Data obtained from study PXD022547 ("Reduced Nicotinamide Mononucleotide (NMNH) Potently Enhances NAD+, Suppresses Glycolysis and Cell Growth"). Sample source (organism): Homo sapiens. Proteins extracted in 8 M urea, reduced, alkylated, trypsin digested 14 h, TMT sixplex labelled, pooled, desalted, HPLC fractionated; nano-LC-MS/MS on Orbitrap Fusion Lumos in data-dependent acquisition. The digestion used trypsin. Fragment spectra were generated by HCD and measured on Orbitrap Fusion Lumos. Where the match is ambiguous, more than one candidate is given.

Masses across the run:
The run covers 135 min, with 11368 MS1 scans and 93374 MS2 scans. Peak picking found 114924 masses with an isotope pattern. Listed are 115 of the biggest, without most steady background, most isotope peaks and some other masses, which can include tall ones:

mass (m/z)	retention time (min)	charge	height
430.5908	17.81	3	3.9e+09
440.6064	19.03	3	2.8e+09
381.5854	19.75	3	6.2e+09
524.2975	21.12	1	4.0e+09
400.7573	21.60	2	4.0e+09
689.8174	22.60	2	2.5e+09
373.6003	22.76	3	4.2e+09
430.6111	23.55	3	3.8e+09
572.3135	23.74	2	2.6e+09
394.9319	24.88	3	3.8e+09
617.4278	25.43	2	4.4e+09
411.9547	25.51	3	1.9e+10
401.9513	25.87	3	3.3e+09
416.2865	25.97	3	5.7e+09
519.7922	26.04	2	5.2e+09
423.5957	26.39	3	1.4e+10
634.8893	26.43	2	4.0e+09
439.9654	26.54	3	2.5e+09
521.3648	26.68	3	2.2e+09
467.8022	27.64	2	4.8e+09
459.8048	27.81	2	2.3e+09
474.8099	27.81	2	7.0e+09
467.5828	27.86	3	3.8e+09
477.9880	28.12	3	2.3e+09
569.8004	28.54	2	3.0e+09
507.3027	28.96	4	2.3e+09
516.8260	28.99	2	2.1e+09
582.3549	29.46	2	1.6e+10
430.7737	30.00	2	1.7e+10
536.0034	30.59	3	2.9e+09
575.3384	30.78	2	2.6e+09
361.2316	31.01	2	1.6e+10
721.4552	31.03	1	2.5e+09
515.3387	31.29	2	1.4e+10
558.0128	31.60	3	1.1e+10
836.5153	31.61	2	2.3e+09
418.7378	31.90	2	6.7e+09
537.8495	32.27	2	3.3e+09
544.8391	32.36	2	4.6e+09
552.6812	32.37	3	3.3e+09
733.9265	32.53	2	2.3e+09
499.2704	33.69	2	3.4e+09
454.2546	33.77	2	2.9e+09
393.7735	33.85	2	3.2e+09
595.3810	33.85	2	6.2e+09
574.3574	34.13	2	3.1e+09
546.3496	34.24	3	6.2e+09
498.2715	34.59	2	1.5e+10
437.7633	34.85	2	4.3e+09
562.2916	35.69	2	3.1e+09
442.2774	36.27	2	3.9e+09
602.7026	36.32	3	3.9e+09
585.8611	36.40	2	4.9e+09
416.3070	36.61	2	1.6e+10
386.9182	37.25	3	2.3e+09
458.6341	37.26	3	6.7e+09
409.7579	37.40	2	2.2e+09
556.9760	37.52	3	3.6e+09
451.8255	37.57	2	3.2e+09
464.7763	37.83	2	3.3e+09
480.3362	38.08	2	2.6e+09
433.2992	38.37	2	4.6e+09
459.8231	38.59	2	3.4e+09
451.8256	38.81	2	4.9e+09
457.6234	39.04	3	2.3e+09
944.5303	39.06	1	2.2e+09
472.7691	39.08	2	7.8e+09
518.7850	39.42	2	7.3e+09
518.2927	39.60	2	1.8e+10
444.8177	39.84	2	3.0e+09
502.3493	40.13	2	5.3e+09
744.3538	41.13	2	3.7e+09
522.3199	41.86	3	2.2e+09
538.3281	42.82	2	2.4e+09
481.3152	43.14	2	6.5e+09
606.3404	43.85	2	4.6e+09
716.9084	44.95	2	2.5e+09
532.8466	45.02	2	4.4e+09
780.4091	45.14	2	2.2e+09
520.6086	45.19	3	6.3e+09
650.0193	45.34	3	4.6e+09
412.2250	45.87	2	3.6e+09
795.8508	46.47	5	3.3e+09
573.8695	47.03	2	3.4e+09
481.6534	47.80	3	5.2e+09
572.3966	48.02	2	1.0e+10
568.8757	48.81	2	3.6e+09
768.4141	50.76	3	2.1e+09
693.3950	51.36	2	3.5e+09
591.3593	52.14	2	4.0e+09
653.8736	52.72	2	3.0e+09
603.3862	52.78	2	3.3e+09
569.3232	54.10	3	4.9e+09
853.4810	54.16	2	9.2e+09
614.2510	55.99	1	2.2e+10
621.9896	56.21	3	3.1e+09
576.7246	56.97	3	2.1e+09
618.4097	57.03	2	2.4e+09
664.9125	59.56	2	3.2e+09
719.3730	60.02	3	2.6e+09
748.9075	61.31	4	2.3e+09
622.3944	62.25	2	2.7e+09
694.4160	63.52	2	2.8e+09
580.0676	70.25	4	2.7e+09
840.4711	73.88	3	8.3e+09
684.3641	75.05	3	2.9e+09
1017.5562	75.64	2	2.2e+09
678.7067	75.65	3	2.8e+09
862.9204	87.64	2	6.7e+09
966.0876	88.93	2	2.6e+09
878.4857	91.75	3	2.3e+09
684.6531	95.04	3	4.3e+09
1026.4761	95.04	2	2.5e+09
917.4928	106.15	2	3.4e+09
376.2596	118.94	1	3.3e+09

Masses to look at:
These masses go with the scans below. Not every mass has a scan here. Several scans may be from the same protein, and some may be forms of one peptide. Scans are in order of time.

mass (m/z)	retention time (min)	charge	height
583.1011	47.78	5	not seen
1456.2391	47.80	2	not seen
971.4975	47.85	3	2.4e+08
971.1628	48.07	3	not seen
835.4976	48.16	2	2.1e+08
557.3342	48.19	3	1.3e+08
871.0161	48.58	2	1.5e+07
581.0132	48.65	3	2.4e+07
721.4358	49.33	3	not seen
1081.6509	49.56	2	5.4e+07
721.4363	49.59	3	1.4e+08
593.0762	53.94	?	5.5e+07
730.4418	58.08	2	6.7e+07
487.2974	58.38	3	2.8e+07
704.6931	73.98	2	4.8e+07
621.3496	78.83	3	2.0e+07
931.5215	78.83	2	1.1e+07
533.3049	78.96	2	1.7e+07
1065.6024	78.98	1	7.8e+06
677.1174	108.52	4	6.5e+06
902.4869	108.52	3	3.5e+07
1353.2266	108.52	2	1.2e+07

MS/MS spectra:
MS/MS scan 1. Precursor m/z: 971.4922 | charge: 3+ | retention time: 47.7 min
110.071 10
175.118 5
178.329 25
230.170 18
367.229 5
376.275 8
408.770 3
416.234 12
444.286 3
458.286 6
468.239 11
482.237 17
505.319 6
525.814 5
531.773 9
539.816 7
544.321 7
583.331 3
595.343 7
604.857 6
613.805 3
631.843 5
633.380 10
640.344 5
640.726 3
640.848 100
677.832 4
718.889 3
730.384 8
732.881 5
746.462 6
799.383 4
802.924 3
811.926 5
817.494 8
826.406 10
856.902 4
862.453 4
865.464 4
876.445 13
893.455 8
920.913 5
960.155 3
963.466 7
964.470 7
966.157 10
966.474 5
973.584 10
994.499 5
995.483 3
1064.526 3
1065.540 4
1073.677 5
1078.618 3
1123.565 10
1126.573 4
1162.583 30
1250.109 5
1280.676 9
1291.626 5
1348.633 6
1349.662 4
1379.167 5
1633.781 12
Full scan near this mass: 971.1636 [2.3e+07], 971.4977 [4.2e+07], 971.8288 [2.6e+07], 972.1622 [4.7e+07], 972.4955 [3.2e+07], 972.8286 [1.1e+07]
Peak labels:
376.275,y1 +K(tmt)
505.319,y2 +E
633.380,y3 +Q
746.462,y4 +I
817.494,y5 +A
973.584,y7 +GV
367.229,b1 +(tmt)-H
595.343,b3 +ID
826.406,b5 +C(cam)A
963.466,b6 +H
482.237,b6++
531.773,b7++ +V
920.913,b13++
110.071,H immonium
230.170,intact tag
964.470,b6 iso1
Potential peptides:
1) (tmt)-HIDC(cam)AHVYQN(deam)ENEVGVAIQEK(tmt), 40%
2) (tmt)-HIDC(cam)AHVYQ(deam)NENEVGVAIQEK(tmt), 40%
3) (tmt)-HIDC(cam)AHVYQNEN(deam)EVGVAIQEK(tmt), 15%
Source protein: Aldo-keto reductase family 1 member B1 (AKR1B1, P15121)

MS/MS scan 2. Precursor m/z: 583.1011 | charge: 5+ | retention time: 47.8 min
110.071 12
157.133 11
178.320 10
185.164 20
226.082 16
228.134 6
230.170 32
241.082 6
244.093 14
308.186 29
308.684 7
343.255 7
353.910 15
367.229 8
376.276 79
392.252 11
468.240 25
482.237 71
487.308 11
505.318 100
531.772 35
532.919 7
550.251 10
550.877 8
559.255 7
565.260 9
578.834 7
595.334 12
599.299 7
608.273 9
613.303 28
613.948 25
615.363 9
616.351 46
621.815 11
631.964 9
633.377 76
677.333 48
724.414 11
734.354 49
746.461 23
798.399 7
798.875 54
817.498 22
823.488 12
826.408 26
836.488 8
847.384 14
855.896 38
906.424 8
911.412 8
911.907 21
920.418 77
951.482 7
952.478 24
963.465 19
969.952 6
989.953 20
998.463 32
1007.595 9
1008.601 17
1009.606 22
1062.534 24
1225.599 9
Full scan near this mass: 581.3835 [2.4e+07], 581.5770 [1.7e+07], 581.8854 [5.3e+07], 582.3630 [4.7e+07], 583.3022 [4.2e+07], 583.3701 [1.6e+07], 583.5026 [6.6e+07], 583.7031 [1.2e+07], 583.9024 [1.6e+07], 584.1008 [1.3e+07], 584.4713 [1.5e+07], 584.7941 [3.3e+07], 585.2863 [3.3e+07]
Peak labels:
376.276,y1 +K(tmt)
505.318,y2 +E
633.377,y3 +Q
746.461,y4 +I
817.498,y5 +A
367.229,b1 +(tmt)-H
826.408,b5
963.465,b6 +H
482.237,b6++
1062.534,b7 +V
531.772,b7++
1225.599,b8 +Y
613.303,b8++
677.333,b9++ +Q
734.354,b10++ +N
798.875,b11++ +E
532.919,b11+++
855.896,b12++ +N
920.418,b13++ +E
613.948,b13+++
969.952,b14++ +V
998.463,b15++ +G
487.308,y2-H2O
615.363,y3-H2O
616.351,y3-NH3
308.186,y3-H2O++
847.384,b12-NH3++
911.412,b13-H2O++
911.907,b13-NH3++
989.953,b15-NH3++
226.082,internal NE-H2O
228.134,internal GVA
244.093,internal NE
110.071,H immonium
230.170,intact tag
Potential peptides:
1) (tmt)-HIDC(cam)AHVYQNENEVGVAIQEK(tmt), 99%
Source protein: Aldo-keto reductase family 1 member B1 (AKR1B1, P15121)

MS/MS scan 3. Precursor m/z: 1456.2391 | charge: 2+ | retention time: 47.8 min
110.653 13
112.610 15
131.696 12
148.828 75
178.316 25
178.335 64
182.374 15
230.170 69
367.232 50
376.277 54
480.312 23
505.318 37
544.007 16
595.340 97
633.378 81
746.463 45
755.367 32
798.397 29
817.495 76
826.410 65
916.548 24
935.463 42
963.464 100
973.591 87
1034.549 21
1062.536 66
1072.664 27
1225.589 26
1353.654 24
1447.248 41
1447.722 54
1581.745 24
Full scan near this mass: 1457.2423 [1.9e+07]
Same neutral mass as scan 2, at another charge and at about the same time. Shared peaks include scan 2's b6, b7, b8, y1, y2, y3, y4 and y5.
Peak labels:
376.277,y1 +K(tmt)
505.318,y2 +E
633.378,y3 +Q
746.463,y4 +I
817.495,y5 +A
973.591,y7 +GV
1072.664,y8 +V
367.232,b1 +(tmt)-H
480.312,b2 +I
595.340,b3 +D
755.367,b4 +C(cam)
826.410,b5 +A
963.464,b6 +H
1062.536,b7 +V
1225.589,b8 +Y
1353.654,b9 +Q
1034.549,y16-H2O++
1447.248,p-H2O++
1447.722,p-NH3++
230.170,intact tag
Potential peptides:
1) (tmt)-HIDC(cam)AHVYQNENEVGVAIQEK(tmt), 99%
Source protein: Aldo-keto reductase family 1 member B1 (AKR1B1, P15121)

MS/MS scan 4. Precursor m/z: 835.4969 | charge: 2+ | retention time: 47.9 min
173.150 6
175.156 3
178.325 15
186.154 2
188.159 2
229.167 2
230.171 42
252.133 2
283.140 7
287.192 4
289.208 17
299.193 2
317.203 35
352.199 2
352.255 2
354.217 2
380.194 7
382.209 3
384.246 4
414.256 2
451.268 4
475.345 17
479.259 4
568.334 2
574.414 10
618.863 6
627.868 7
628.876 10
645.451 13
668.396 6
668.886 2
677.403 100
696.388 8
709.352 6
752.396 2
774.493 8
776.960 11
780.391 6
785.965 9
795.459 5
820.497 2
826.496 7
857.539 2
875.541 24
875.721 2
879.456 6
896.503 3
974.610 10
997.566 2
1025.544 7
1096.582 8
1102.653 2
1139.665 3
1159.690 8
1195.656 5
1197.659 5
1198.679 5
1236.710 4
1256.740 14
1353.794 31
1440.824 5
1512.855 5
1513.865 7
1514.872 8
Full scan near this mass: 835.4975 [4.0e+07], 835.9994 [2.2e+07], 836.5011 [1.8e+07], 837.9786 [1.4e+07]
Peak labels:
475.345,y2 +K(tmt)V
574.414,y3 +V
645.451,y4 +A
774.493,y5 +E
875.541,y6 +T
974.610,y7 +V
1159.690,y9 +GQ
1256.740,y10 +P
628.876,y10++
1353.794,y11 +P
677.403,y11++
317.203,b1 +(tmt)-S
414.256,b2 +P
568.334,b4 +PG
696.388,b5 +Q
795.459,b6 +V
896.503,b7 +T
1025.544,b8 +E
1096.582,b9 +A
1195.656,b10 +V
776.960,b11++ +K(tmt)
857.539,y6-H2O
668.396,y11-H2O++
668.886,y11-NH3++
289.208,a1
826.496,p-H2O++
252.133,internal PPG
283.140,internal PGQ
380.194,internal PPGQ
382.209,internal PGQV
479.259,internal PPGQV
230.171,intact tag
Potential peptides:
1) (tmt)-SPPGQVTEAVK(tmt)V, 99%
Source protein: Aldo-keto reductase family 1 member B1 (AKR1B1, P15121)

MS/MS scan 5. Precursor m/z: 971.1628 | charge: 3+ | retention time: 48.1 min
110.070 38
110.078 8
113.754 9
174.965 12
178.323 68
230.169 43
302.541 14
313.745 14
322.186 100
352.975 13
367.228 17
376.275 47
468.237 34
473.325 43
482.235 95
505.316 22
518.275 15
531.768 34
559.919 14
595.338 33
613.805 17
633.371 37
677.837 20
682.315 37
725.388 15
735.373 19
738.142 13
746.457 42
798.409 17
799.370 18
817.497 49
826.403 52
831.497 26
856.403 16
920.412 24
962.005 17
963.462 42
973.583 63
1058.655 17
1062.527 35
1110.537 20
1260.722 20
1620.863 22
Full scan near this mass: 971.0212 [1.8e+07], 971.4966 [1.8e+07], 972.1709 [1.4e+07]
Same neutral mass as scan 2, at another charge and at about the same time. The peaks in common include scan 2's b7, b7++, b13++, y1, y2, y3, y4 and y5.
Peak labels:
376.275,y1 +K(tmt)
505.316,y2 +E
633.371,y3 +Q
746.457,y4 +I
817.497,y5 +A
973.583,y7 +GV
367.228,b1 +(tmt)-H
595.338,b3 +ID
826.403,b5 +C(cam)A
963.462,b6 +H
482.235,b6++
1062.527,b7 +V
531.768,b7++
920.412,b13++
798.409,a5
110.070,H immonium
230.169,intact tag
Potential peptides:
1) (tmt)-HIDC(cam)AHVYQNENEVGVAIQEK(tmt), 99%
Source protein: Aldo-keto reductase family 1 member B1 (AKR1B1, P15121)

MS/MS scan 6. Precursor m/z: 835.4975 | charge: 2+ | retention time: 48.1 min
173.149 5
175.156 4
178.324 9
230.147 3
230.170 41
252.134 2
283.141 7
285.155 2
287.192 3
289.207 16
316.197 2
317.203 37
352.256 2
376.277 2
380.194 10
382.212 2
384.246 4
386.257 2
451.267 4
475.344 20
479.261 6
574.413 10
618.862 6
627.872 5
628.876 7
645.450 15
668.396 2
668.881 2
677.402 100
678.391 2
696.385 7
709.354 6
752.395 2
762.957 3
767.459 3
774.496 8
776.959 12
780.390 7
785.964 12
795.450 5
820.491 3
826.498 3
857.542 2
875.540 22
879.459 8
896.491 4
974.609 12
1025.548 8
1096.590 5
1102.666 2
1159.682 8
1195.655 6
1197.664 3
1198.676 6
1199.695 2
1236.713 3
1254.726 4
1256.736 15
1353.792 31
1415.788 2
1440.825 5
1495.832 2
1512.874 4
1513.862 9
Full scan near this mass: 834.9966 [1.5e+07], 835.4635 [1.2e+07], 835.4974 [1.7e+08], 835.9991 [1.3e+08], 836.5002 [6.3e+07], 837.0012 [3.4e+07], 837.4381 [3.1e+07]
The same precursor as scan 4 and at about the same time. The peaks in common include scan 4's y5, y6, y7, y9, y10, y10++, y11 and y11++.
Peak labels:
475.344,y2 +K(tmt)V
574.413,y3 +V
645.450,y4 +A
774.496,y5 +E
875.540,y6 +T
974.609,y7 +V
1102.666,y8 +Q
1159.682,y9 +G
1256.736,y10 +P
628.876,y10++
1353.792,y11 +P
677.402,y11++
317.203,b1 +(tmt)-S
696.385,b5
795.450,b6 +V
1025.548,b8 +TE
1096.590,b9 +A
1195.655,b10 +V
776.959,b11++ +K(tmt)
668.396,y11-H2O++
668.881,y11-NH3++
289.207,a1
386.257,a2
767.459,a6
826.498,p-H2O++
252.134,internal PPG
283.141,internal PGQ
285.155,internal GQV
380.194,internal PPGQ
479.261,internal PPGQV
230.170,intact tag
Potential peptides:
1) (tmt)-SPPGQVTEAVK(tmt)V, 99%
Source protein: Aldo-keto reductase family 1 member B1 (AKR1B1, P15121)

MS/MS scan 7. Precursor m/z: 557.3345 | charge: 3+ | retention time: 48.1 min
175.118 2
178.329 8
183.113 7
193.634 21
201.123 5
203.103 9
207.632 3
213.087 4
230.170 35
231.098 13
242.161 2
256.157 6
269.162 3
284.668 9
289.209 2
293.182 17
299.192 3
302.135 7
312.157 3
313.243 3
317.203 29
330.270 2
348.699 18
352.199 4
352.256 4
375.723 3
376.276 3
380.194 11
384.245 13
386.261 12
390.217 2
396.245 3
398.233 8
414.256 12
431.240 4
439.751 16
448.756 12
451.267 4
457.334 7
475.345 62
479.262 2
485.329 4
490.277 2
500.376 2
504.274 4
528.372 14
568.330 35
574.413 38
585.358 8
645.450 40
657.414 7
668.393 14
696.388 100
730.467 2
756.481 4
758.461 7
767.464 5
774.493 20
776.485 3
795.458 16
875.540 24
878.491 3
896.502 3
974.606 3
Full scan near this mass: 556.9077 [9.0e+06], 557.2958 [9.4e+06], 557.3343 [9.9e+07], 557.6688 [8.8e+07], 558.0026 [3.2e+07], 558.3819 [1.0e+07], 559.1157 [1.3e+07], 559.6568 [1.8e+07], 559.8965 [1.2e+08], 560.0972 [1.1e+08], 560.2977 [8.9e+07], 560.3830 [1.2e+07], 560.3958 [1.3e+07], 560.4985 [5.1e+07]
The same neutral mass as scan 6, in a different charge state and at about the same time. Recurring here: scan 6's b5, b6, y2, y3, y4, y5, y6 and y7.
Peak labels:
475.345,y2 +K(tmt)V
574.413,y3 +V
645.450,y4 +A
774.493,y5 +E
875.540,y6 +T
974.606,y7 +V
317.203,b1 +(tmt)-S
414.256,b2 +P
568.330,b4 +PG
696.388,b5 +Q
795.458,b6 +V
896.502,b7 +T
457.334,y2-H2O
756.481,y5-H2O
668.393,y11-H2O++
396.245,b2-H2O
878.491,b7-H2O
289.209,a1
386.261,a2
767.464,a6
183.113,internal VT-H2O
201.123,internal VT
203.103,internal TE-CO
213.087,internal TE-H2O
231.098,internal TE
302.135,internal TEA
380.194,internal PPGQ
479.262,internal PPGQV
528.372,internal AVK(tmt)
657.414,internal EAVK(tmt)
230.170,intact tag
Potential peptides:
1) (tmt)-SPPGQVTEAVK(tmt)V, 99%
Source protein: Aldo-keto reductase family 1 member B1 (AKR1B1, P15121)

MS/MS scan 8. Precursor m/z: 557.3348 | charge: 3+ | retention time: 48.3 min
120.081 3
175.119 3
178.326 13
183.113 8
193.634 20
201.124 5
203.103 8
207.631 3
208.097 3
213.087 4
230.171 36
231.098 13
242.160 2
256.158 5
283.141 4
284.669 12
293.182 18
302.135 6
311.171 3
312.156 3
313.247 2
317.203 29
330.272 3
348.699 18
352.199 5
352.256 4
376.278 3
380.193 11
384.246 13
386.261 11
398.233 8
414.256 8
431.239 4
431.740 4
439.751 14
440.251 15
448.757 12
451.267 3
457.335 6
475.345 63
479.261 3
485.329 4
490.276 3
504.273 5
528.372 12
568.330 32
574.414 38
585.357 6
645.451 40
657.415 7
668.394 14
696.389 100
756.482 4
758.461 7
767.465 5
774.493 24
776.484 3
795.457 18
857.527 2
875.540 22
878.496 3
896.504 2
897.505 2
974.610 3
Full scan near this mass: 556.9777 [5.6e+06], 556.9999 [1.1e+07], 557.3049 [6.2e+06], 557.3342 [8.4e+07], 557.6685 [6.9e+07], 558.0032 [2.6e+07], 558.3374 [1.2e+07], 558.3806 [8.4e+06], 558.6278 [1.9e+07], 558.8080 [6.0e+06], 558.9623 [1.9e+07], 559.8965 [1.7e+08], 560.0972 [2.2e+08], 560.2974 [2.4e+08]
Same precursor as scan 7 and at about the same time. Recurring here: scan 7's b6, b7, y2, y3, y4, y5, y6 and y7.
Peak labels:
475.345,y2 +K(tmt)V
574.414,y3 +V
645.451,y4 +A
774.493,y5 +E
875.540,y6 +T
974.610,y7 +V
317.203,b1 +(tmt)-S
414.256,b2 +P
568.330,b4 +PG
696.389,b5 +Q
795.457,b6 +V
896.504,b7 +T
457.335,y2-H2O
756.482,y5-H2O
857.527,y6-H2O
668.394,y11-H2O++
878.496,b7-H2O
386.261,a2
767.465,a6
183.113,internal VT-H2O
201.124,internal VT
203.103,internal TE-CO
213.087,internal TE-H2O
231.098,internal TE
283.141,internal PGQ
302.135,internal TEA
380.193,internal PPGQ
479.261,internal PPGQV
528.372,internal AVK(tmt)
657.415,internal EAVK(tmt)
230.171,intact tag
897.505,b7 iso1
Potential peptides:
1) (tmt)-SPPGQVTEAVK(tmt)V, 99%
Source protein: Aldo-keto reductase family 1 member B1 (AKR1B1, P15121)

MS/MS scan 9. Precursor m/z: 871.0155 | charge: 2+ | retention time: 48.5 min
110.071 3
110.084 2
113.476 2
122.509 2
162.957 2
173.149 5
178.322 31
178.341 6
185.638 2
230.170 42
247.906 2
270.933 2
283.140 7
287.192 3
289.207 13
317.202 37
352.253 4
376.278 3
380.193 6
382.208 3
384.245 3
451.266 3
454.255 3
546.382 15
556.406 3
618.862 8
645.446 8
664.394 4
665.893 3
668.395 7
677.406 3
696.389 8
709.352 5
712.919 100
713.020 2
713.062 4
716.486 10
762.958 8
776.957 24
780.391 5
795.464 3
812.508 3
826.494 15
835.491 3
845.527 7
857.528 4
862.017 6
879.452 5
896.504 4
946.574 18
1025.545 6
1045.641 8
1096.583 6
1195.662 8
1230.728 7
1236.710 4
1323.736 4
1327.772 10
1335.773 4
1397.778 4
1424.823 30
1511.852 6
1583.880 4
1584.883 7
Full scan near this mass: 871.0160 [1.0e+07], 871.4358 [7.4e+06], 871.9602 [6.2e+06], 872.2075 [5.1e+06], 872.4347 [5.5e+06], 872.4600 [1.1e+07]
Compared with scan 8, this peptide measures about 71.03 Da heavier. Recurring here: scan 8's b1, b5, b6 and b7. Moved by the same mass: that scan's y2 to 546.382 (y3 here), y3 to 645.446 (y4 here), y4 to 716.486 (y5 here), y5 to 845.527 (y6 here), y6 to 946.574 (y7 here).
Peak labels:
546.382,y3 +K(tmt)VA
645.446,y4 +V
716.486,y5 +A
845.527,y6 +E
946.574,y7 +T
1045.641,y8 +V
1230.728,y10 +GQ
1327.772,y11 +P
664.394,y11++
1424.823,y12 +P
712.919,y12++
317.202,b1 +(tmt)-S
696.389,b5
795.464,b6 +V
896.504,b7 +T
1025.545,b8 +E
1096.583,b9 +A
1195.662,b10 +V
776.957,b11++ +K(tmt)
826.494,b12++ +V
289.207,a1
668.395,a5
862.017,p-H2O++
283.140,internal PGQ
380.193,internal PPGQ
382.208,internal PGQV
230.170,intact tag
Potential peptides:
1) (tmt)-SPPGQVTEAVK(tmt)VA, 99%
Source protein: Aldo-keto reductase family 1 member B1 (AKR1B1, P15121)

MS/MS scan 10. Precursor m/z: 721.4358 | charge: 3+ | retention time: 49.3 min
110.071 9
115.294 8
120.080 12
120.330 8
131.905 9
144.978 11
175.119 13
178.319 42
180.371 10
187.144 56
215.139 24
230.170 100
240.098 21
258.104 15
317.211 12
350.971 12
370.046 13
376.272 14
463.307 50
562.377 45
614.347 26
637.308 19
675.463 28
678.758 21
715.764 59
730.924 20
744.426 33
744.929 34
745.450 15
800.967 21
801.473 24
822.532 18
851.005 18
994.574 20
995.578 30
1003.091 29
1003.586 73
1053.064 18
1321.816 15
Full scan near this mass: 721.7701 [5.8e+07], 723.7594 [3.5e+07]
Peak labels:
376.272,y1 +K(tmt)
463.307,y2 +S
562.377,y3 +V
675.463,y4 +I
822.532,y5 +F
258.104,b2 +EQ
614.347,b8++
744.426,b10++ +LF
800.967,b11++ +I
240.098,b2-H2O
715.764,p-NH3+++
120.080,F immonium
230.170,intact tag
744.929,b10++ iso1
801.473,b11++ iso1
Potential peptides:
1) EQVVK(tmt)REELFIVSK(tmt), 99%
Source protein: Aldo-keto reductase family 1 member B1 (AKR1B1, P15121)

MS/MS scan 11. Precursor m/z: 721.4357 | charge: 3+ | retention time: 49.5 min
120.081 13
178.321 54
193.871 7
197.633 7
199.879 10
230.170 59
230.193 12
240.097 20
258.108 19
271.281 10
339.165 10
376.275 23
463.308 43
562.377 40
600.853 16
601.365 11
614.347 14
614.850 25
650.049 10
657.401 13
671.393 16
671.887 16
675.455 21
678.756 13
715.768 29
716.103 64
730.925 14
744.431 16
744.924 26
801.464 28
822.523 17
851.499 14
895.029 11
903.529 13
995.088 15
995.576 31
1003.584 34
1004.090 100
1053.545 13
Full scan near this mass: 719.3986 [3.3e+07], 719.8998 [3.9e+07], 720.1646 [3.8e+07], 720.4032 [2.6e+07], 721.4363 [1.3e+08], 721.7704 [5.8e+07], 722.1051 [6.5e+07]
Same precursor as scan 10 and at about the same time. Recurring here: that scan's b2, b8++, b10++, y1, y2, y3, y4 and y5.
Peak labels:
376.275,y1 +K(tmt)
463.308,y2 +S
562.377,y3 +V
675.455,y4 +I
822.523,y5 +F
258.108,b2 +EQ
614.347,b8++
744.431,b10++ +LF
240.097,b2-H2O
339.165,b3-H2O
715.768,p-NH3+++
120.081,F immonium
230.170,intact tag
716.103,p-NH3+++ iso1
Potential peptides:
1) EQVVK(tmt)REELFIVSK(tmt), 99%
Source protein: Aldo-keto reductase family 1 member B1 (AKR1B1, P15121)

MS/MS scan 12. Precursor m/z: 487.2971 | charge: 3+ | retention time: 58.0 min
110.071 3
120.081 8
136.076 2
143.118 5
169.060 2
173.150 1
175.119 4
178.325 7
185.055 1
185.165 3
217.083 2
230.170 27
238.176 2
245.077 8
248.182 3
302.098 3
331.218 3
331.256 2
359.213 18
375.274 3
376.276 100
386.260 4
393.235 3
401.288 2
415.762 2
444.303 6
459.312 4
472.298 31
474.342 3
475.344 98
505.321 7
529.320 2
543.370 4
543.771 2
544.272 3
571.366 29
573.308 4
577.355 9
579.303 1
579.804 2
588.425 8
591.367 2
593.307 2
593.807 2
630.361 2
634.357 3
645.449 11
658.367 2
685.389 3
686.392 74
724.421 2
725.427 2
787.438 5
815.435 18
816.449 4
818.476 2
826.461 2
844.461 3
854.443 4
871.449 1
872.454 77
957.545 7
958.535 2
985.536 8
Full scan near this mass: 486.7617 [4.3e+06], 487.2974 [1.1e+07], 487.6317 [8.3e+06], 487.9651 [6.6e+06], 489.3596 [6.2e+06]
Peak labels:
376.276,y1 +K(tmt)
475.344,y2 +V
238.176,y2++
588.425,y3 +L
645.449,y4 +G
359.213,b1 +(tmt)-E
472.298,b2 +L
571.366,b3 +V
686.392,b4 +D
815.435,b5 +E
872.454,b6 +G
985.536,b7 +L
854.443,b6-H2O
331.218,a1
444.303,a2
543.370,a3
787.438,a5
844.461,a6
957.545,a7
217.083,internal DE-CO
245.077,internal DE
302.098,internal DEG
230.170,intact tag
Potential peptides:
1) (tmt)-ELVDEGLVK(tmt), 99%
Source protein: Aldo-keto reductase family 1 member B1 (AKR1B1, P15121) (or a close relative)

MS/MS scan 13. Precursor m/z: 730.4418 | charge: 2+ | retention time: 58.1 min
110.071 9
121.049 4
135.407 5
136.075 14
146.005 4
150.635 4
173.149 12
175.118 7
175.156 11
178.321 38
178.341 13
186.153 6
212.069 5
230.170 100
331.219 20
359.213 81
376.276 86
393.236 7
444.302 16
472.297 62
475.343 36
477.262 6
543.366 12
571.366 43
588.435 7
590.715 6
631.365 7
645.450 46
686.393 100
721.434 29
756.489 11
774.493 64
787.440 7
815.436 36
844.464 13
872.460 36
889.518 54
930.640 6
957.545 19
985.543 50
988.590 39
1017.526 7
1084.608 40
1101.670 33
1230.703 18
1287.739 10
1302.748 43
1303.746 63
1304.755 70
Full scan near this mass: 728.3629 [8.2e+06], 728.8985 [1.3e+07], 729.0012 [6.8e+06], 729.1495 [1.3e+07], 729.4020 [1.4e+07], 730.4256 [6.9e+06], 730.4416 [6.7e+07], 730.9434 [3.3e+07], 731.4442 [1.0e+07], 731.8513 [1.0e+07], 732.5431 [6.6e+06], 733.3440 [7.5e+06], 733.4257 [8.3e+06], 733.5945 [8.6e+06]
Same neutral mass as scan 12, at another charge and at about the same time. Shared peaks include that scan's b3, b4, b5, b6, b7, y1, y2 and y4.
Peak labels:
376.276,y1 +K(tmt)
475.343,y2 +V
645.450,y4 +GL
774.493,y5 +E
889.518,y6 +D
988.590,y7 +V
1101.670,y8 +L
359.213,b1 +(tmt)-E
472.297,b2 +L
571.366,b3 +V
686.393,b4 +D
815.436,b5 +E
872.460,b6 +G
985.543,b7 +L
1084.608,b8 +V
756.489,y5-H2O
331.219,a1
444.302,a2
543.366,a3
787.440,a5
844.464,a6
957.545,a7
721.434,p-H2O++
230.170,intact tag
Potential peptides:
1) (tmt)-ELVDEGLVK(tmt), 99%
Source protein: Aldo-keto reductase family 1 member B1 (AKR1B1, P15121) (or a close relative)

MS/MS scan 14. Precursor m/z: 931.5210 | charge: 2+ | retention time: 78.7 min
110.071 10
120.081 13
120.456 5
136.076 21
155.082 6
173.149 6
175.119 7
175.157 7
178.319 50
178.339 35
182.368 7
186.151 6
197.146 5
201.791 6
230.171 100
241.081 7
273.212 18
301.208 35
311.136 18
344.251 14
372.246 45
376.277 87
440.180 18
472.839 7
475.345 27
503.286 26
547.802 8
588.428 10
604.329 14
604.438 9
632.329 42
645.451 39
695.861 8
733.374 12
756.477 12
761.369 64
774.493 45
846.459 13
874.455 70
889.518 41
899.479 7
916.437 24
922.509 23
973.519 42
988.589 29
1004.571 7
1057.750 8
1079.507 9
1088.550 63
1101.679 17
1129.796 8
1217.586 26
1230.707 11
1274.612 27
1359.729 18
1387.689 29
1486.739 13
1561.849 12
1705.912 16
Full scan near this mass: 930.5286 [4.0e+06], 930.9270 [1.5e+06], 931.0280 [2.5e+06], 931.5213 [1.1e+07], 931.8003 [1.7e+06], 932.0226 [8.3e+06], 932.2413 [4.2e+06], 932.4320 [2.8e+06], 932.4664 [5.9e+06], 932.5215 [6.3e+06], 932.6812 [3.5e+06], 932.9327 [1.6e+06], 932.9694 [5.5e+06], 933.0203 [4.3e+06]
Against scan 12, this peptide measures about 402.16 Da heavier. The peaks in common include scan 12's y1, y2, y3 and y4. Moved by the same mass: that scan's b1 to 761.369 (b5 here), b2 to 874.455 (b6 here), b3 to 973.519 (b7 here), b4 to 1088.550 (b8 here), b5 to 1217.586 (b9 here).
Peak labels:
376.277,y1 +K(tmt)
475.345,y2 +V
588.428,y3 +L
645.451,y4 +G
774.493,y5 +E
889.518,y6 +D
988.589,y7 +V
1101.679,y8 +L
1230.707,y9 +E
1561.849,y12 +AME
301.208,b1 +(tmt)-A
372.246,b2 +A
503.286,b3 +M
632.329,b4 +E
761.369,b5 +E
874.455,b6 +L
973.519,b7 +V
1088.550,b8 +D
1217.586,b9 +E
1274.612,b10 +G
1387.689,b11 +L
756.477,y5-H2O
273.212,a1
344.251,a2
604.329,a4
733.374,a5
846.459,a6
922.509,p-H2O++
230.171,intact tag
Potential peptides:
1) (tmt)-AAMEELVDEGLVK(tmt), 99%
Source protein: Aldo-keto reductase family 1 member B1 (AKR1B1, P15121)

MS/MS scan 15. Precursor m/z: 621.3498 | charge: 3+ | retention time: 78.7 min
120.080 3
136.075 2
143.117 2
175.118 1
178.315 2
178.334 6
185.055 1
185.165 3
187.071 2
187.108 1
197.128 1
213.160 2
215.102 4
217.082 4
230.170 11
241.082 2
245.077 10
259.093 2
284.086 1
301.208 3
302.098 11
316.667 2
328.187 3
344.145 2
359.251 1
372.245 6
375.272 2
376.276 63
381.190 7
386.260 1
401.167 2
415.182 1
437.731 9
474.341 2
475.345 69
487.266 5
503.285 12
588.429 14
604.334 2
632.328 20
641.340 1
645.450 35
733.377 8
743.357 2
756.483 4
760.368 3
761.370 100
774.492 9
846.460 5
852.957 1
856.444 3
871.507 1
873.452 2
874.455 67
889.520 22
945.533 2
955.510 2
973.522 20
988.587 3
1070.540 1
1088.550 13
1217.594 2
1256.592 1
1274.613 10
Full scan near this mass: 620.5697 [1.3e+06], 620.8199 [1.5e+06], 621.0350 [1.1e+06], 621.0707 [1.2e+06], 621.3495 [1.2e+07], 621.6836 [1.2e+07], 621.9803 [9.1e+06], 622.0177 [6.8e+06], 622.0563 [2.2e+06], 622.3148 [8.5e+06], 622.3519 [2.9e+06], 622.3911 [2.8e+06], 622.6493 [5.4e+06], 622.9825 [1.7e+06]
The same neutral mass as scan 14, at another charge and at about the same time. Shared peaks include scan 14's b10, y1, y2, y3, y4, y5, y6 and y7.
Peak labels:
376.276,y1 +K(tmt)
475.345,y2 +V
588.429,y3 +L
645.450,y4 +G
774.492,y5 +E
889.520,y6 +D
988.587,y7 +V
301.208,b1 +(tmt)-A
372.245,b2 +A
503.285,b3 +M
632.328,b4 +E
761.370,b5 +E
874.455,b6 +L
973.522,b7 +V
1088.550,b8 +D
1217.594,b9 +E
1274.613,b10 +G
359.251,y1-NH3
756.483,y5-H2O
871.507,y6-H2O
743.357,b5-H2O
856.444,b6-H2O
955.510,b7-H2O
1070.540,b8-H2O
604.334,a4
733.377,a5
846.460,a6
945.533,a7
185.165,internal LV-CO
187.071,internal EG
187.108,internal VD-CO
213.160,internal LV
215.102,internal VD
217.082,internal DE-CO
241.082,internal EE-H2O
245.077,internal DE
259.093,internal EE
284.086,internal DEG-H2O
302.098,internal DEG
328.187,internal LVD
344.145,internal VDE
401.167,internal VDEG
415.182,internal DEGL
230.170,intact tag
Potential peptides:
1) (tmt)-AAMEELVDEGLVK(tmt), 99%
Source protein: Aldo-keto reductase family 1 member B1 (AKR1B1, P15121)

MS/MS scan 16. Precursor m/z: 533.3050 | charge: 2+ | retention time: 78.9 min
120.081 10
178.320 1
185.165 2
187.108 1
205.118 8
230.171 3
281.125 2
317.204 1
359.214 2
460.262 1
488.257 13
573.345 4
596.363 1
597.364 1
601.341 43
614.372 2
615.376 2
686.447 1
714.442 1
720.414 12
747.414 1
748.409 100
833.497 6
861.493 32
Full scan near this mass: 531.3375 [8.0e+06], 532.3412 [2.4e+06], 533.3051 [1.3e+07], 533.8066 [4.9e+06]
Peak labels:
205.118,y2 +VS
359.214,b1 +(tmt)-E
488.257,b2 +E
601.341,b3 +L
748.409,b4 +F
861.493,b5 +I
187.108,y2-H2O
460.262,a2
573.345,a3
720.414,a4
833.497,a5
120.081,F immonium
230.171,intact tag
Potential peptides:
1) (tmt)-EELFIVS, 95%
Source protein: Aldo-keto reductase family 1 member B1 (AKR1B1, P15121)

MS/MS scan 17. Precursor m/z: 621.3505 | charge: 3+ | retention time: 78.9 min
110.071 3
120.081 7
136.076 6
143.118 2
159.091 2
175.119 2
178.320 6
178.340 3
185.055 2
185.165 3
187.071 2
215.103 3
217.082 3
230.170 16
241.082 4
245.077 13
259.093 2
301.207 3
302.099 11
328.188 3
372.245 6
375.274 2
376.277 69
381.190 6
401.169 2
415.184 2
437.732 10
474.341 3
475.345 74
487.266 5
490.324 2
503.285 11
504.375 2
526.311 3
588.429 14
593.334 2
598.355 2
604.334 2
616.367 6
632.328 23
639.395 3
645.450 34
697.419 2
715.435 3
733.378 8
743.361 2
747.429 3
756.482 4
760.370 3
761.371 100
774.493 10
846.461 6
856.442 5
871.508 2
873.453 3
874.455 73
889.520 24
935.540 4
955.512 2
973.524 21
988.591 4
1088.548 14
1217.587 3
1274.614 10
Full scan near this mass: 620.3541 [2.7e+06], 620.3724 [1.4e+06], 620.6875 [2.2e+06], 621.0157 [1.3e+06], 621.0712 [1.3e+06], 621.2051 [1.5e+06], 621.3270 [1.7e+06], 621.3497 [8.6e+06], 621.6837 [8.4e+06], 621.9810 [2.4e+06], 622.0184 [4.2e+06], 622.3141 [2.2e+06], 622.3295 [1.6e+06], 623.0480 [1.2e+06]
Same precursor as scan 15 and at about the same time. The peaks in common include that scan's b10, y1, y2, y3, y4, y5, y6 and y7.
Peak labels:
376.277,y1 +K(tmt)
475.345,y2 +V
588.429,y3 +L
645.450,y4 +G
774.493,y5 +E
889.520,y6 +D
988.591,y7 +V
301.207,b1 +(tmt)-A
372.245,b2 +A
503.285,b3 +M
632.328,b4 +E
761.371,b5 +E
874.455,b6 +L
973.524,b7 +V
1088.548,b8 +D
1217.587,b9 +E
1274.614,b10 +G
756.482,y5-H2O
871.508,y6-H2O
743.361,b5-H2O
856.442,b6-H2O
955.512,b7-H2O
604.334,a4
733.378,a5
846.461,a6
187.071,internal EG
215.103,internal VD
217.082,internal DE-CO
241.082,internal EE-H2O
245.077,internal DE
259.093,internal EE
302.099,internal DEG
328.188,internal LVD
401.169,internal VDEG
415.184,internal DEGL
230.170,intact tag
Potential peptides:
1) (tmt)-AAMEELVDEGLVK(tmt), 99%
Source protein: Aldo-keto reductase family 1 member B1 (AKR1B1, P15121)

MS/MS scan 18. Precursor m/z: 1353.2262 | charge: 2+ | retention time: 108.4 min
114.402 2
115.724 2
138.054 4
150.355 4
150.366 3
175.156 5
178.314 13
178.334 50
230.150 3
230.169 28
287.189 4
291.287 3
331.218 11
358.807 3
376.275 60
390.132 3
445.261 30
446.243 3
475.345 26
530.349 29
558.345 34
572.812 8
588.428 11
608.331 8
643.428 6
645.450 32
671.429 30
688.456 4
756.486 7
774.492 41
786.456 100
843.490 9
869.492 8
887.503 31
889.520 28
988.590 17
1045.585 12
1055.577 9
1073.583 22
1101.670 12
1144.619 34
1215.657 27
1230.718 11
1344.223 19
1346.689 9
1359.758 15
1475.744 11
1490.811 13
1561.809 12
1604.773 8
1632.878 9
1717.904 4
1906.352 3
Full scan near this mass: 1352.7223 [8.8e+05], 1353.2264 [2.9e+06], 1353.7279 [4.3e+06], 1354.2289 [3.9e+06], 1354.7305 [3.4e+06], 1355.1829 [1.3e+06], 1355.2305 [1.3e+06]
Compared with scan 17, the neutral mass is about 843.41 Da heavier. Shared peaks include scan 17's y1, y2, y3, y4, y5, y6 and y7. Shifted by that mass: scan 17's b1 to 1144.619 (b8 here), b2 to 1215.657 (b9 here), b3 to 1346.689 (b10 here), b4 to 1475.744 (b11 here), b5 to 1604.773 (b12 here).
Peak labels:
376.275,y1 +K(tmt)
475.345,y2 +V
588.428,y3 +L
645.450,y4 +G
774.492,y5 +E
889.520,y6 +D
988.590,y7 +V
1101.670,y8 +L
1230.718,y9 +E
1359.758,y10 +E
1490.811,y11 +M
1632.878,y13 +AA
331.218,b1 +(tmt)-T
445.261,b2 +N
558.345,b3 +I
671.429,b4 +L
786.456,b5 +D
887.503,b6 +T
1073.583,b7 +W
1144.619,b8 +A
1215.657,b9 +A
1346.689,b10 +M
1475.744,b11 +E
1604.773,b12 +E
756.486,y5-H2O
869.492,b6-H2O
1055.577,b7-H2O
530.349,a3
1045.585,a7
1344.223,p-H2O++
390.132,internal MEE
230.169,intact tag
Potential peptides:
1) (tmt)-TNILDTWAAMEELVDEGLVK(tmt), 99%
Source protein: Aldo-keto reductase family 1 member B1 (AKR1B1, P15121)

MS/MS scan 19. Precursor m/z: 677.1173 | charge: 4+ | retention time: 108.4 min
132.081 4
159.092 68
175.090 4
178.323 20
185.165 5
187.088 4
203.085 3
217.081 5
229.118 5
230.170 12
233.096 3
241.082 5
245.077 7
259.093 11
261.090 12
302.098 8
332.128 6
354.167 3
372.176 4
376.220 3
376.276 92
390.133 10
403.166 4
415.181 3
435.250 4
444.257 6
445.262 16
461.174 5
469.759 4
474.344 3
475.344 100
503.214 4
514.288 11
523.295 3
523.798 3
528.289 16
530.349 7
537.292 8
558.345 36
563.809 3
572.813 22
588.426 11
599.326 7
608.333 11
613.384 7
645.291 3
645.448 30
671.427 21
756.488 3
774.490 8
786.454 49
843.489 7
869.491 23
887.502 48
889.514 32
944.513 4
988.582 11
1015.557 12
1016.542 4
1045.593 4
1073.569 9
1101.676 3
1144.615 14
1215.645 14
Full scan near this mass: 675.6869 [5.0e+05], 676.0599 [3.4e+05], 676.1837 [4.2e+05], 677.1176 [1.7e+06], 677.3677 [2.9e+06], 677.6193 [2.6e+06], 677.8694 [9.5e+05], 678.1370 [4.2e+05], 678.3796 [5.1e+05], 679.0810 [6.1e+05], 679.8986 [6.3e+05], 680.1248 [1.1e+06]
The same neutral mass as scan 18, at another charge and at about the same time. Shared peaks include scan 18's y1, y2, y3, y4, y5, y6, y7 and y8.
Peak labels:
376.276,y1 +K(tmt)
475.344,y2 +V
588.426,y3 +L
645.448,y4 +G
774.490,y5 +E
889.514,y6 +D
988.582,y7 +V
1101.676,y8 +L
445.262,b2 +(tmt)-TN
558.345,b3 +I
671.427,b4 +L
786.454,b5 +D
887.502,b6 +T
1073.569,b7 +W
1144.615,b8 +A
1215.645,b9 +A
756.488,y5-H2O
869.491,b6-H2O
530.349,a3
1045.593,a7
175.090,internal AM-CO
203.085,internal AM
217.081,internal DT
229.118,internal LD
233.096,internal ME-CO
241.082,internal EE-H2O
245.077,internal DE
259.093,internal EE
261.090,internal ME
302.098,internal DEG
332.128,internal AME
354.167,internal EEL-H2O
372.176,internal EEL
390.133,internal MEE
403.166,internal AAME
415.181,internal DEGL
503.214,internal MEEL
159.092,W immonium
230.170,intact tag
Potential peptides:
1) (tmt)-TNILDTWAAMEELVDEGLVK(tmt), 99%
Source protein: Aldo-keto reductase family 1 member B1 (AKR1B1, P15121)

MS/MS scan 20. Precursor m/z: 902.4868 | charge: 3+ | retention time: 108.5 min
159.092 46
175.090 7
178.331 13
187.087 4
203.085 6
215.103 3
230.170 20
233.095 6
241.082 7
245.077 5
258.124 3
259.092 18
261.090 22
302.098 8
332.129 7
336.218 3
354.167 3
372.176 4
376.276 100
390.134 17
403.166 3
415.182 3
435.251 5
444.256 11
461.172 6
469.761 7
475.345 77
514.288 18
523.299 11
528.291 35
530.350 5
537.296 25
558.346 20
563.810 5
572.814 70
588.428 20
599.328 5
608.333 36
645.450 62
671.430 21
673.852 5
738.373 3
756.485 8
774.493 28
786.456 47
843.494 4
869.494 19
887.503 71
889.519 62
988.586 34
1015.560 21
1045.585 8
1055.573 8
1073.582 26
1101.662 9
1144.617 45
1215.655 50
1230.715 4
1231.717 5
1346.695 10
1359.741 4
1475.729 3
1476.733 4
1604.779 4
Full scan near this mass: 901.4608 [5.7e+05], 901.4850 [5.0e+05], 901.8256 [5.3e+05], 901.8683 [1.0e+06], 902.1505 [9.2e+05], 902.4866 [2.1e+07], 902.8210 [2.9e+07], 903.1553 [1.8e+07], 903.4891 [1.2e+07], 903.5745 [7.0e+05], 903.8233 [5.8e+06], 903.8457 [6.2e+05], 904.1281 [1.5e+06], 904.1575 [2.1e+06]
The same neutral mass as scan 18, in a different charge state and at about the same time. Recurring here: scan 18's y2, y3, y4, y5, y6, y7, y8 and y9.
Peak labels:
376.276,y1 +K(tmt)
475.345,y2 +V
588.428,y3 +L
645.450,y4 +G
774.493,y5 +E
889.519,y6 +D
988.586,y7 +V
1101.662,y8 +L
1230.715,y9 +E
558.346,b3 +(tmt)-TNI
671.430,b4 +L
786.456,b5 +D
887.503,b6 +T
1073.582,b7 +W
1144.617,b8 +A
1215.655,b9 +A
1346.695,b10 +M
1475.729,b11 +E
1604.779,b12 +E
756.485,y5-H2O
869.494,b6-H2O
1055.573,b7-H2O
530.350,a3
1045.585,a7
175.090,internal AM-CO
203.085,internal AM
215.103,internal VD
233.095,internal ME-CO
241.082,internal EE-H2O
245.077,internal DE
258.124,internal WA
259.092,internal EE
261.090,internal ME
302.098,internal DEG
332.129,internal AME
354.167,internal EEL-H2O
372.176,internal EEL
390.134,internal MEE
403.166,internal AAME
415.182,internal DEGL
461.172,internal AMEE
159.092,W immonium
230.170,intact tag
1231.717,y9 iso1
1476.733,b11 iso1
Potential peptides:
1) (tmt)-TNILDTWAAMEELVDEGLVK(tmt), 99%
Source protein: Aldo-keto reductase family 1 member B1 (AKR1B1, P15121)

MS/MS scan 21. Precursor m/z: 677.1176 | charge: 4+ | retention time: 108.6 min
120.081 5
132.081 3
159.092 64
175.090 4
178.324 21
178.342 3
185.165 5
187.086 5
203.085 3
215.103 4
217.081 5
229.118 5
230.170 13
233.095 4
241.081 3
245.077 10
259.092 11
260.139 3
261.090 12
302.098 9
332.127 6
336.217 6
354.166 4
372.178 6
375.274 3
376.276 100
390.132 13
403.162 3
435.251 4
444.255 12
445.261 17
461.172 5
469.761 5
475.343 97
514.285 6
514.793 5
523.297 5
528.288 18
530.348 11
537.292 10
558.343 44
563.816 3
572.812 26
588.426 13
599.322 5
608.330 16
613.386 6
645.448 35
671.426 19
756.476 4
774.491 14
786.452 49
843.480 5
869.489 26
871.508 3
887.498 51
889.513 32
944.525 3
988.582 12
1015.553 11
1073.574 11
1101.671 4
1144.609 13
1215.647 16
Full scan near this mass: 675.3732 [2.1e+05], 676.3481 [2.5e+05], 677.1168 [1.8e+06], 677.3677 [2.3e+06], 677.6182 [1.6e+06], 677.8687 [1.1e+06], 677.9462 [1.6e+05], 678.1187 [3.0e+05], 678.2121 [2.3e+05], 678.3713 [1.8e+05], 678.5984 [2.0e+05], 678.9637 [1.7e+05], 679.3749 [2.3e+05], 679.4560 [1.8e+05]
The same precursor as scan 19 and at about the same time. Shared peaks include scan 19's y1, y2, y3, y4, y5, y6, y7 and y8.
Peak labels:
376.276,y1 +K(tmt)
475.343,y2 +V
588.426,y3 +L
645.448,y4 +G
774.491,y5 +E
889.513,y6 +D
988.582,y7 +V
1101.671,y8 +L
445.261,b2 +(tmt)-TN
558.343,b3 +I
671.426,b4 +L
786.452,b5 +D
887.498,b6 +T
1073.574,b7 +W
1144.609,b8 +A
1215.647,b9 +A
756.476,y5-H2O
871.508,y6-H2O
869.489,b6-H2O
530.348,a3
175.090,internal AM-CO
203.085,internal AM
215.103,internal VD
217.081,internal DT
229.118,internal LD
233.095,internal ME-CO
241.081,internal EE-H2O
245.077,internal DE
259.092,internal EE
261.090,internal ME
302.098,internal DEG
332.127,internal AME
354.166,internal EEL-H2O
372.178,internal EEL
390.132,internal MEE
403.162,internal DTW
461.172,internal AMEE
159.092,W immonium
230.170,intact tag
Potential peptides:
1) (tmt)-TNILDTWAAMEELVDEGLVK(tmt), 99%
Source protein: Aldo-keto reductase family 1 member B1 (AKR1B1, P15121)

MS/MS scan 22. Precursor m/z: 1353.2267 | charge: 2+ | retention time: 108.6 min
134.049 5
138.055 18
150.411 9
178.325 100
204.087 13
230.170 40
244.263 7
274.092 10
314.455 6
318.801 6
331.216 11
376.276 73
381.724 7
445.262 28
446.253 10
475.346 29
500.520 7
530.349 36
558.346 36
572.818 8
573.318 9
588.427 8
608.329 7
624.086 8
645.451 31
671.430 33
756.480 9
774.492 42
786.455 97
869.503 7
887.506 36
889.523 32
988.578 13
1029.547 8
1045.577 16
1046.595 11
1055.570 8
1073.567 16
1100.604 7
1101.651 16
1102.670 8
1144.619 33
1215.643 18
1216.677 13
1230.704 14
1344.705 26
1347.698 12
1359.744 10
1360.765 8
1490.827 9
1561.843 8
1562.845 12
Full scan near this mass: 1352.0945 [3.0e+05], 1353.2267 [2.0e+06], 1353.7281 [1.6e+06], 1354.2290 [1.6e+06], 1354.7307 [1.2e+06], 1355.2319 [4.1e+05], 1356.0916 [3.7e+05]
The same neutral mass as scan 20, at another charge and at about the same time. Shared peaks include scan 20's y2, y3, y4, y5, y6, y7, y8 and y9.
Peak labels:
376.276,y1 +K(tmt)
475.346,y2 +V
588.427,y3 +L
645.451,y4 +G
774.492,y5 +E
889.523,y6 +D
988.578,y7 +V
1101.651,y8 +L
1230.704,y9 +E
1359.744,y10 +E
1490.827,y11 +M
1561.843,y12 +A
331.216,b1 +(tmt)-T
445.262,b2 +N
558.346,b3 +I
671.430,b4 +L
786.455,b5 +D
887.506,b6 +T
1073.567,b7 +W
1144.619,b8 +A
1215.643,b9 +A
756.480,y5-H2O
869.503,b6-H2O
1055.570,b7-H2O
530.349,a3
1344.705,p-NH3++
230.170,intact tag
1562.845,y12 iso1
Potential peptides:
1) (tmt)-TNILDTWAAMEELVDEGLVK(tmt), 99%
Source protein: Aldo-keto reductase family 1 member B1 (AKR1B1, P15121)

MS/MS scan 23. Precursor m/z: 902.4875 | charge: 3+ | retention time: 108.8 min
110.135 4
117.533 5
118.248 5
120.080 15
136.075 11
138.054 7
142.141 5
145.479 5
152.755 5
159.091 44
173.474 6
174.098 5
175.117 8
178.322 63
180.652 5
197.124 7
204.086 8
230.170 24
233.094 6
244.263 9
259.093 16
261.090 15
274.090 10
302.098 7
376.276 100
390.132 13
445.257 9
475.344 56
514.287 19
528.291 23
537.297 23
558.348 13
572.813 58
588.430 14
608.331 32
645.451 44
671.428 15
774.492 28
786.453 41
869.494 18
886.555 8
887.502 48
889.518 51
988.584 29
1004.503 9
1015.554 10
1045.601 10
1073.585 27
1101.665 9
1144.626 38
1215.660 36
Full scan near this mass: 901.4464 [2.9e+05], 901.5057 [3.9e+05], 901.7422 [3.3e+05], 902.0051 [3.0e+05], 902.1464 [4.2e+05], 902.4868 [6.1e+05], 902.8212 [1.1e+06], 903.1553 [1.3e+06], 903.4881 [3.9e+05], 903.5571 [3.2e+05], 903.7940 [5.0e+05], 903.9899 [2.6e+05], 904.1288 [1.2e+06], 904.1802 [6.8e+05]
Same neutral mass as scan 19, at another charge and at about the same time. Recurring here: scan 19's y1, y2, y3, y4, y5, y6, y7 and y8.
Peak labels:
376.276,y1 +K(tmt)
475.344,y2 +V
588.430,y3 +L
645.451,y4 +G
774.492,y5 +E
889.518,y6 +D
988.584,y7 +V
1101.665,y8 +L
445.257,b2 +(tmt)-TN
558.348,b3 +I
671.428,b4 +L
786.453,b5 +D
887.502,b6 +T
1073.585,b7 +W
1144.626,b8 +A
1215.660,b9 +A
869.494,b6-H2O
233.094,internal ME-CO
259.093,internal EE
261.090,internal ME
302.098,internal DEG
390.132,internal MEE
159.091,W immonium
230.170,intact tag
Potential peptides:
1) (tmt)-TNILDTWAAMEELVDEGLVK(tmt), 99%
Source protein: Aldo-keto reductase family 1 member B1 (AKR1B1, P15121)

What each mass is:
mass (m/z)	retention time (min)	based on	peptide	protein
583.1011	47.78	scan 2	(tmt)-HIDC(cam)AHVYQNENEVGVAIQEK(tmt)	AKR1B1
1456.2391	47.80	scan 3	(tmt)-HIDC(cam)AHVYQNENEVGVAIQEK(tmt)	AKR1B1
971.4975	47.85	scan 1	(tmt)-HIDC(cam)AHVYQN(deam)ENEVGVAIQEK(tmt) (site uncertain)	AKR1B1
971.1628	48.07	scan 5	(tmt)-HIDC(cam)AHVYQNENEVGVAIQEK(tmt)	AKR1B1
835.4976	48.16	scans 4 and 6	(tmt)-SPPGQVTEAVK(tmt)V	AKR1B1
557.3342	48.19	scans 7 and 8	(tmt)-SPPGQVTEAVK(tmt)V	AKR1B1
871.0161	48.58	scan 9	(tmt)-SPPGQVTEAVK(tmt)VA	AKR1B1
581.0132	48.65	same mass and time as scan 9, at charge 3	(tmt)-SPPGQVTEAVK(tmt)VA	AKR1B1
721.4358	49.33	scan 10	EQVVK(tmt)REELFIVSK(tmt)	AKR1B1
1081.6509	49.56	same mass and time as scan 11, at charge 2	EQVVK(tmt)REELFIVSK(tmt)	AKR1B1
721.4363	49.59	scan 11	EQVVK(tmt)REELFIVSK(tmt)	AKR1B1
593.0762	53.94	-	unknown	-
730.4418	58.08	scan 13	(tmt)-ELVDEGLVK(tmt)	AKR1B1 (or a close relative)
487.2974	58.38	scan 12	(tmt)-ELVDEGLVK(tmt)	AKR1B1 (or a close relative)
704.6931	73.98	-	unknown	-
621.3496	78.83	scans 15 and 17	(tmt)-AAMEELVDEGLVK(tmt)	AKR1B1
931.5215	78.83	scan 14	(tmt)-AAMEELVDEGLVK(tmt)	AKR1B1
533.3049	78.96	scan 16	(tmt)-EELFIVS	AKR1B1
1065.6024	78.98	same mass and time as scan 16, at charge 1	(tmt)-EELFIVS	AKR1B1
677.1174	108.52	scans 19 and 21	(tmt)-TNILDTWAAMEELVDEGLVK(tmt)	AKR1B1
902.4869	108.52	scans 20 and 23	(tmt)-TNILDTWAAMEELVDEGLVK(tmt)	AKR1B1
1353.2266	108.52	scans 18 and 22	(tmt)-TNILDTWAAMEELVDEGLVK(tmt)	AKR1B1

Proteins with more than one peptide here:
- Scans 1, 2, 3, 4, 5, 6, 7, 8, 9, 10, 11, 12, 13, 14, 15, 16, 17, 18, 19, 20, 21, 22 and 23: 8 peptides of Aldo-keto reductase family 1 member B1 (AKR1B1, P15121). These scans cover residues 23-35, 42-62, 65-78 and 136-155 of its 316 residues. 1 of the peptides could also come from a close relative.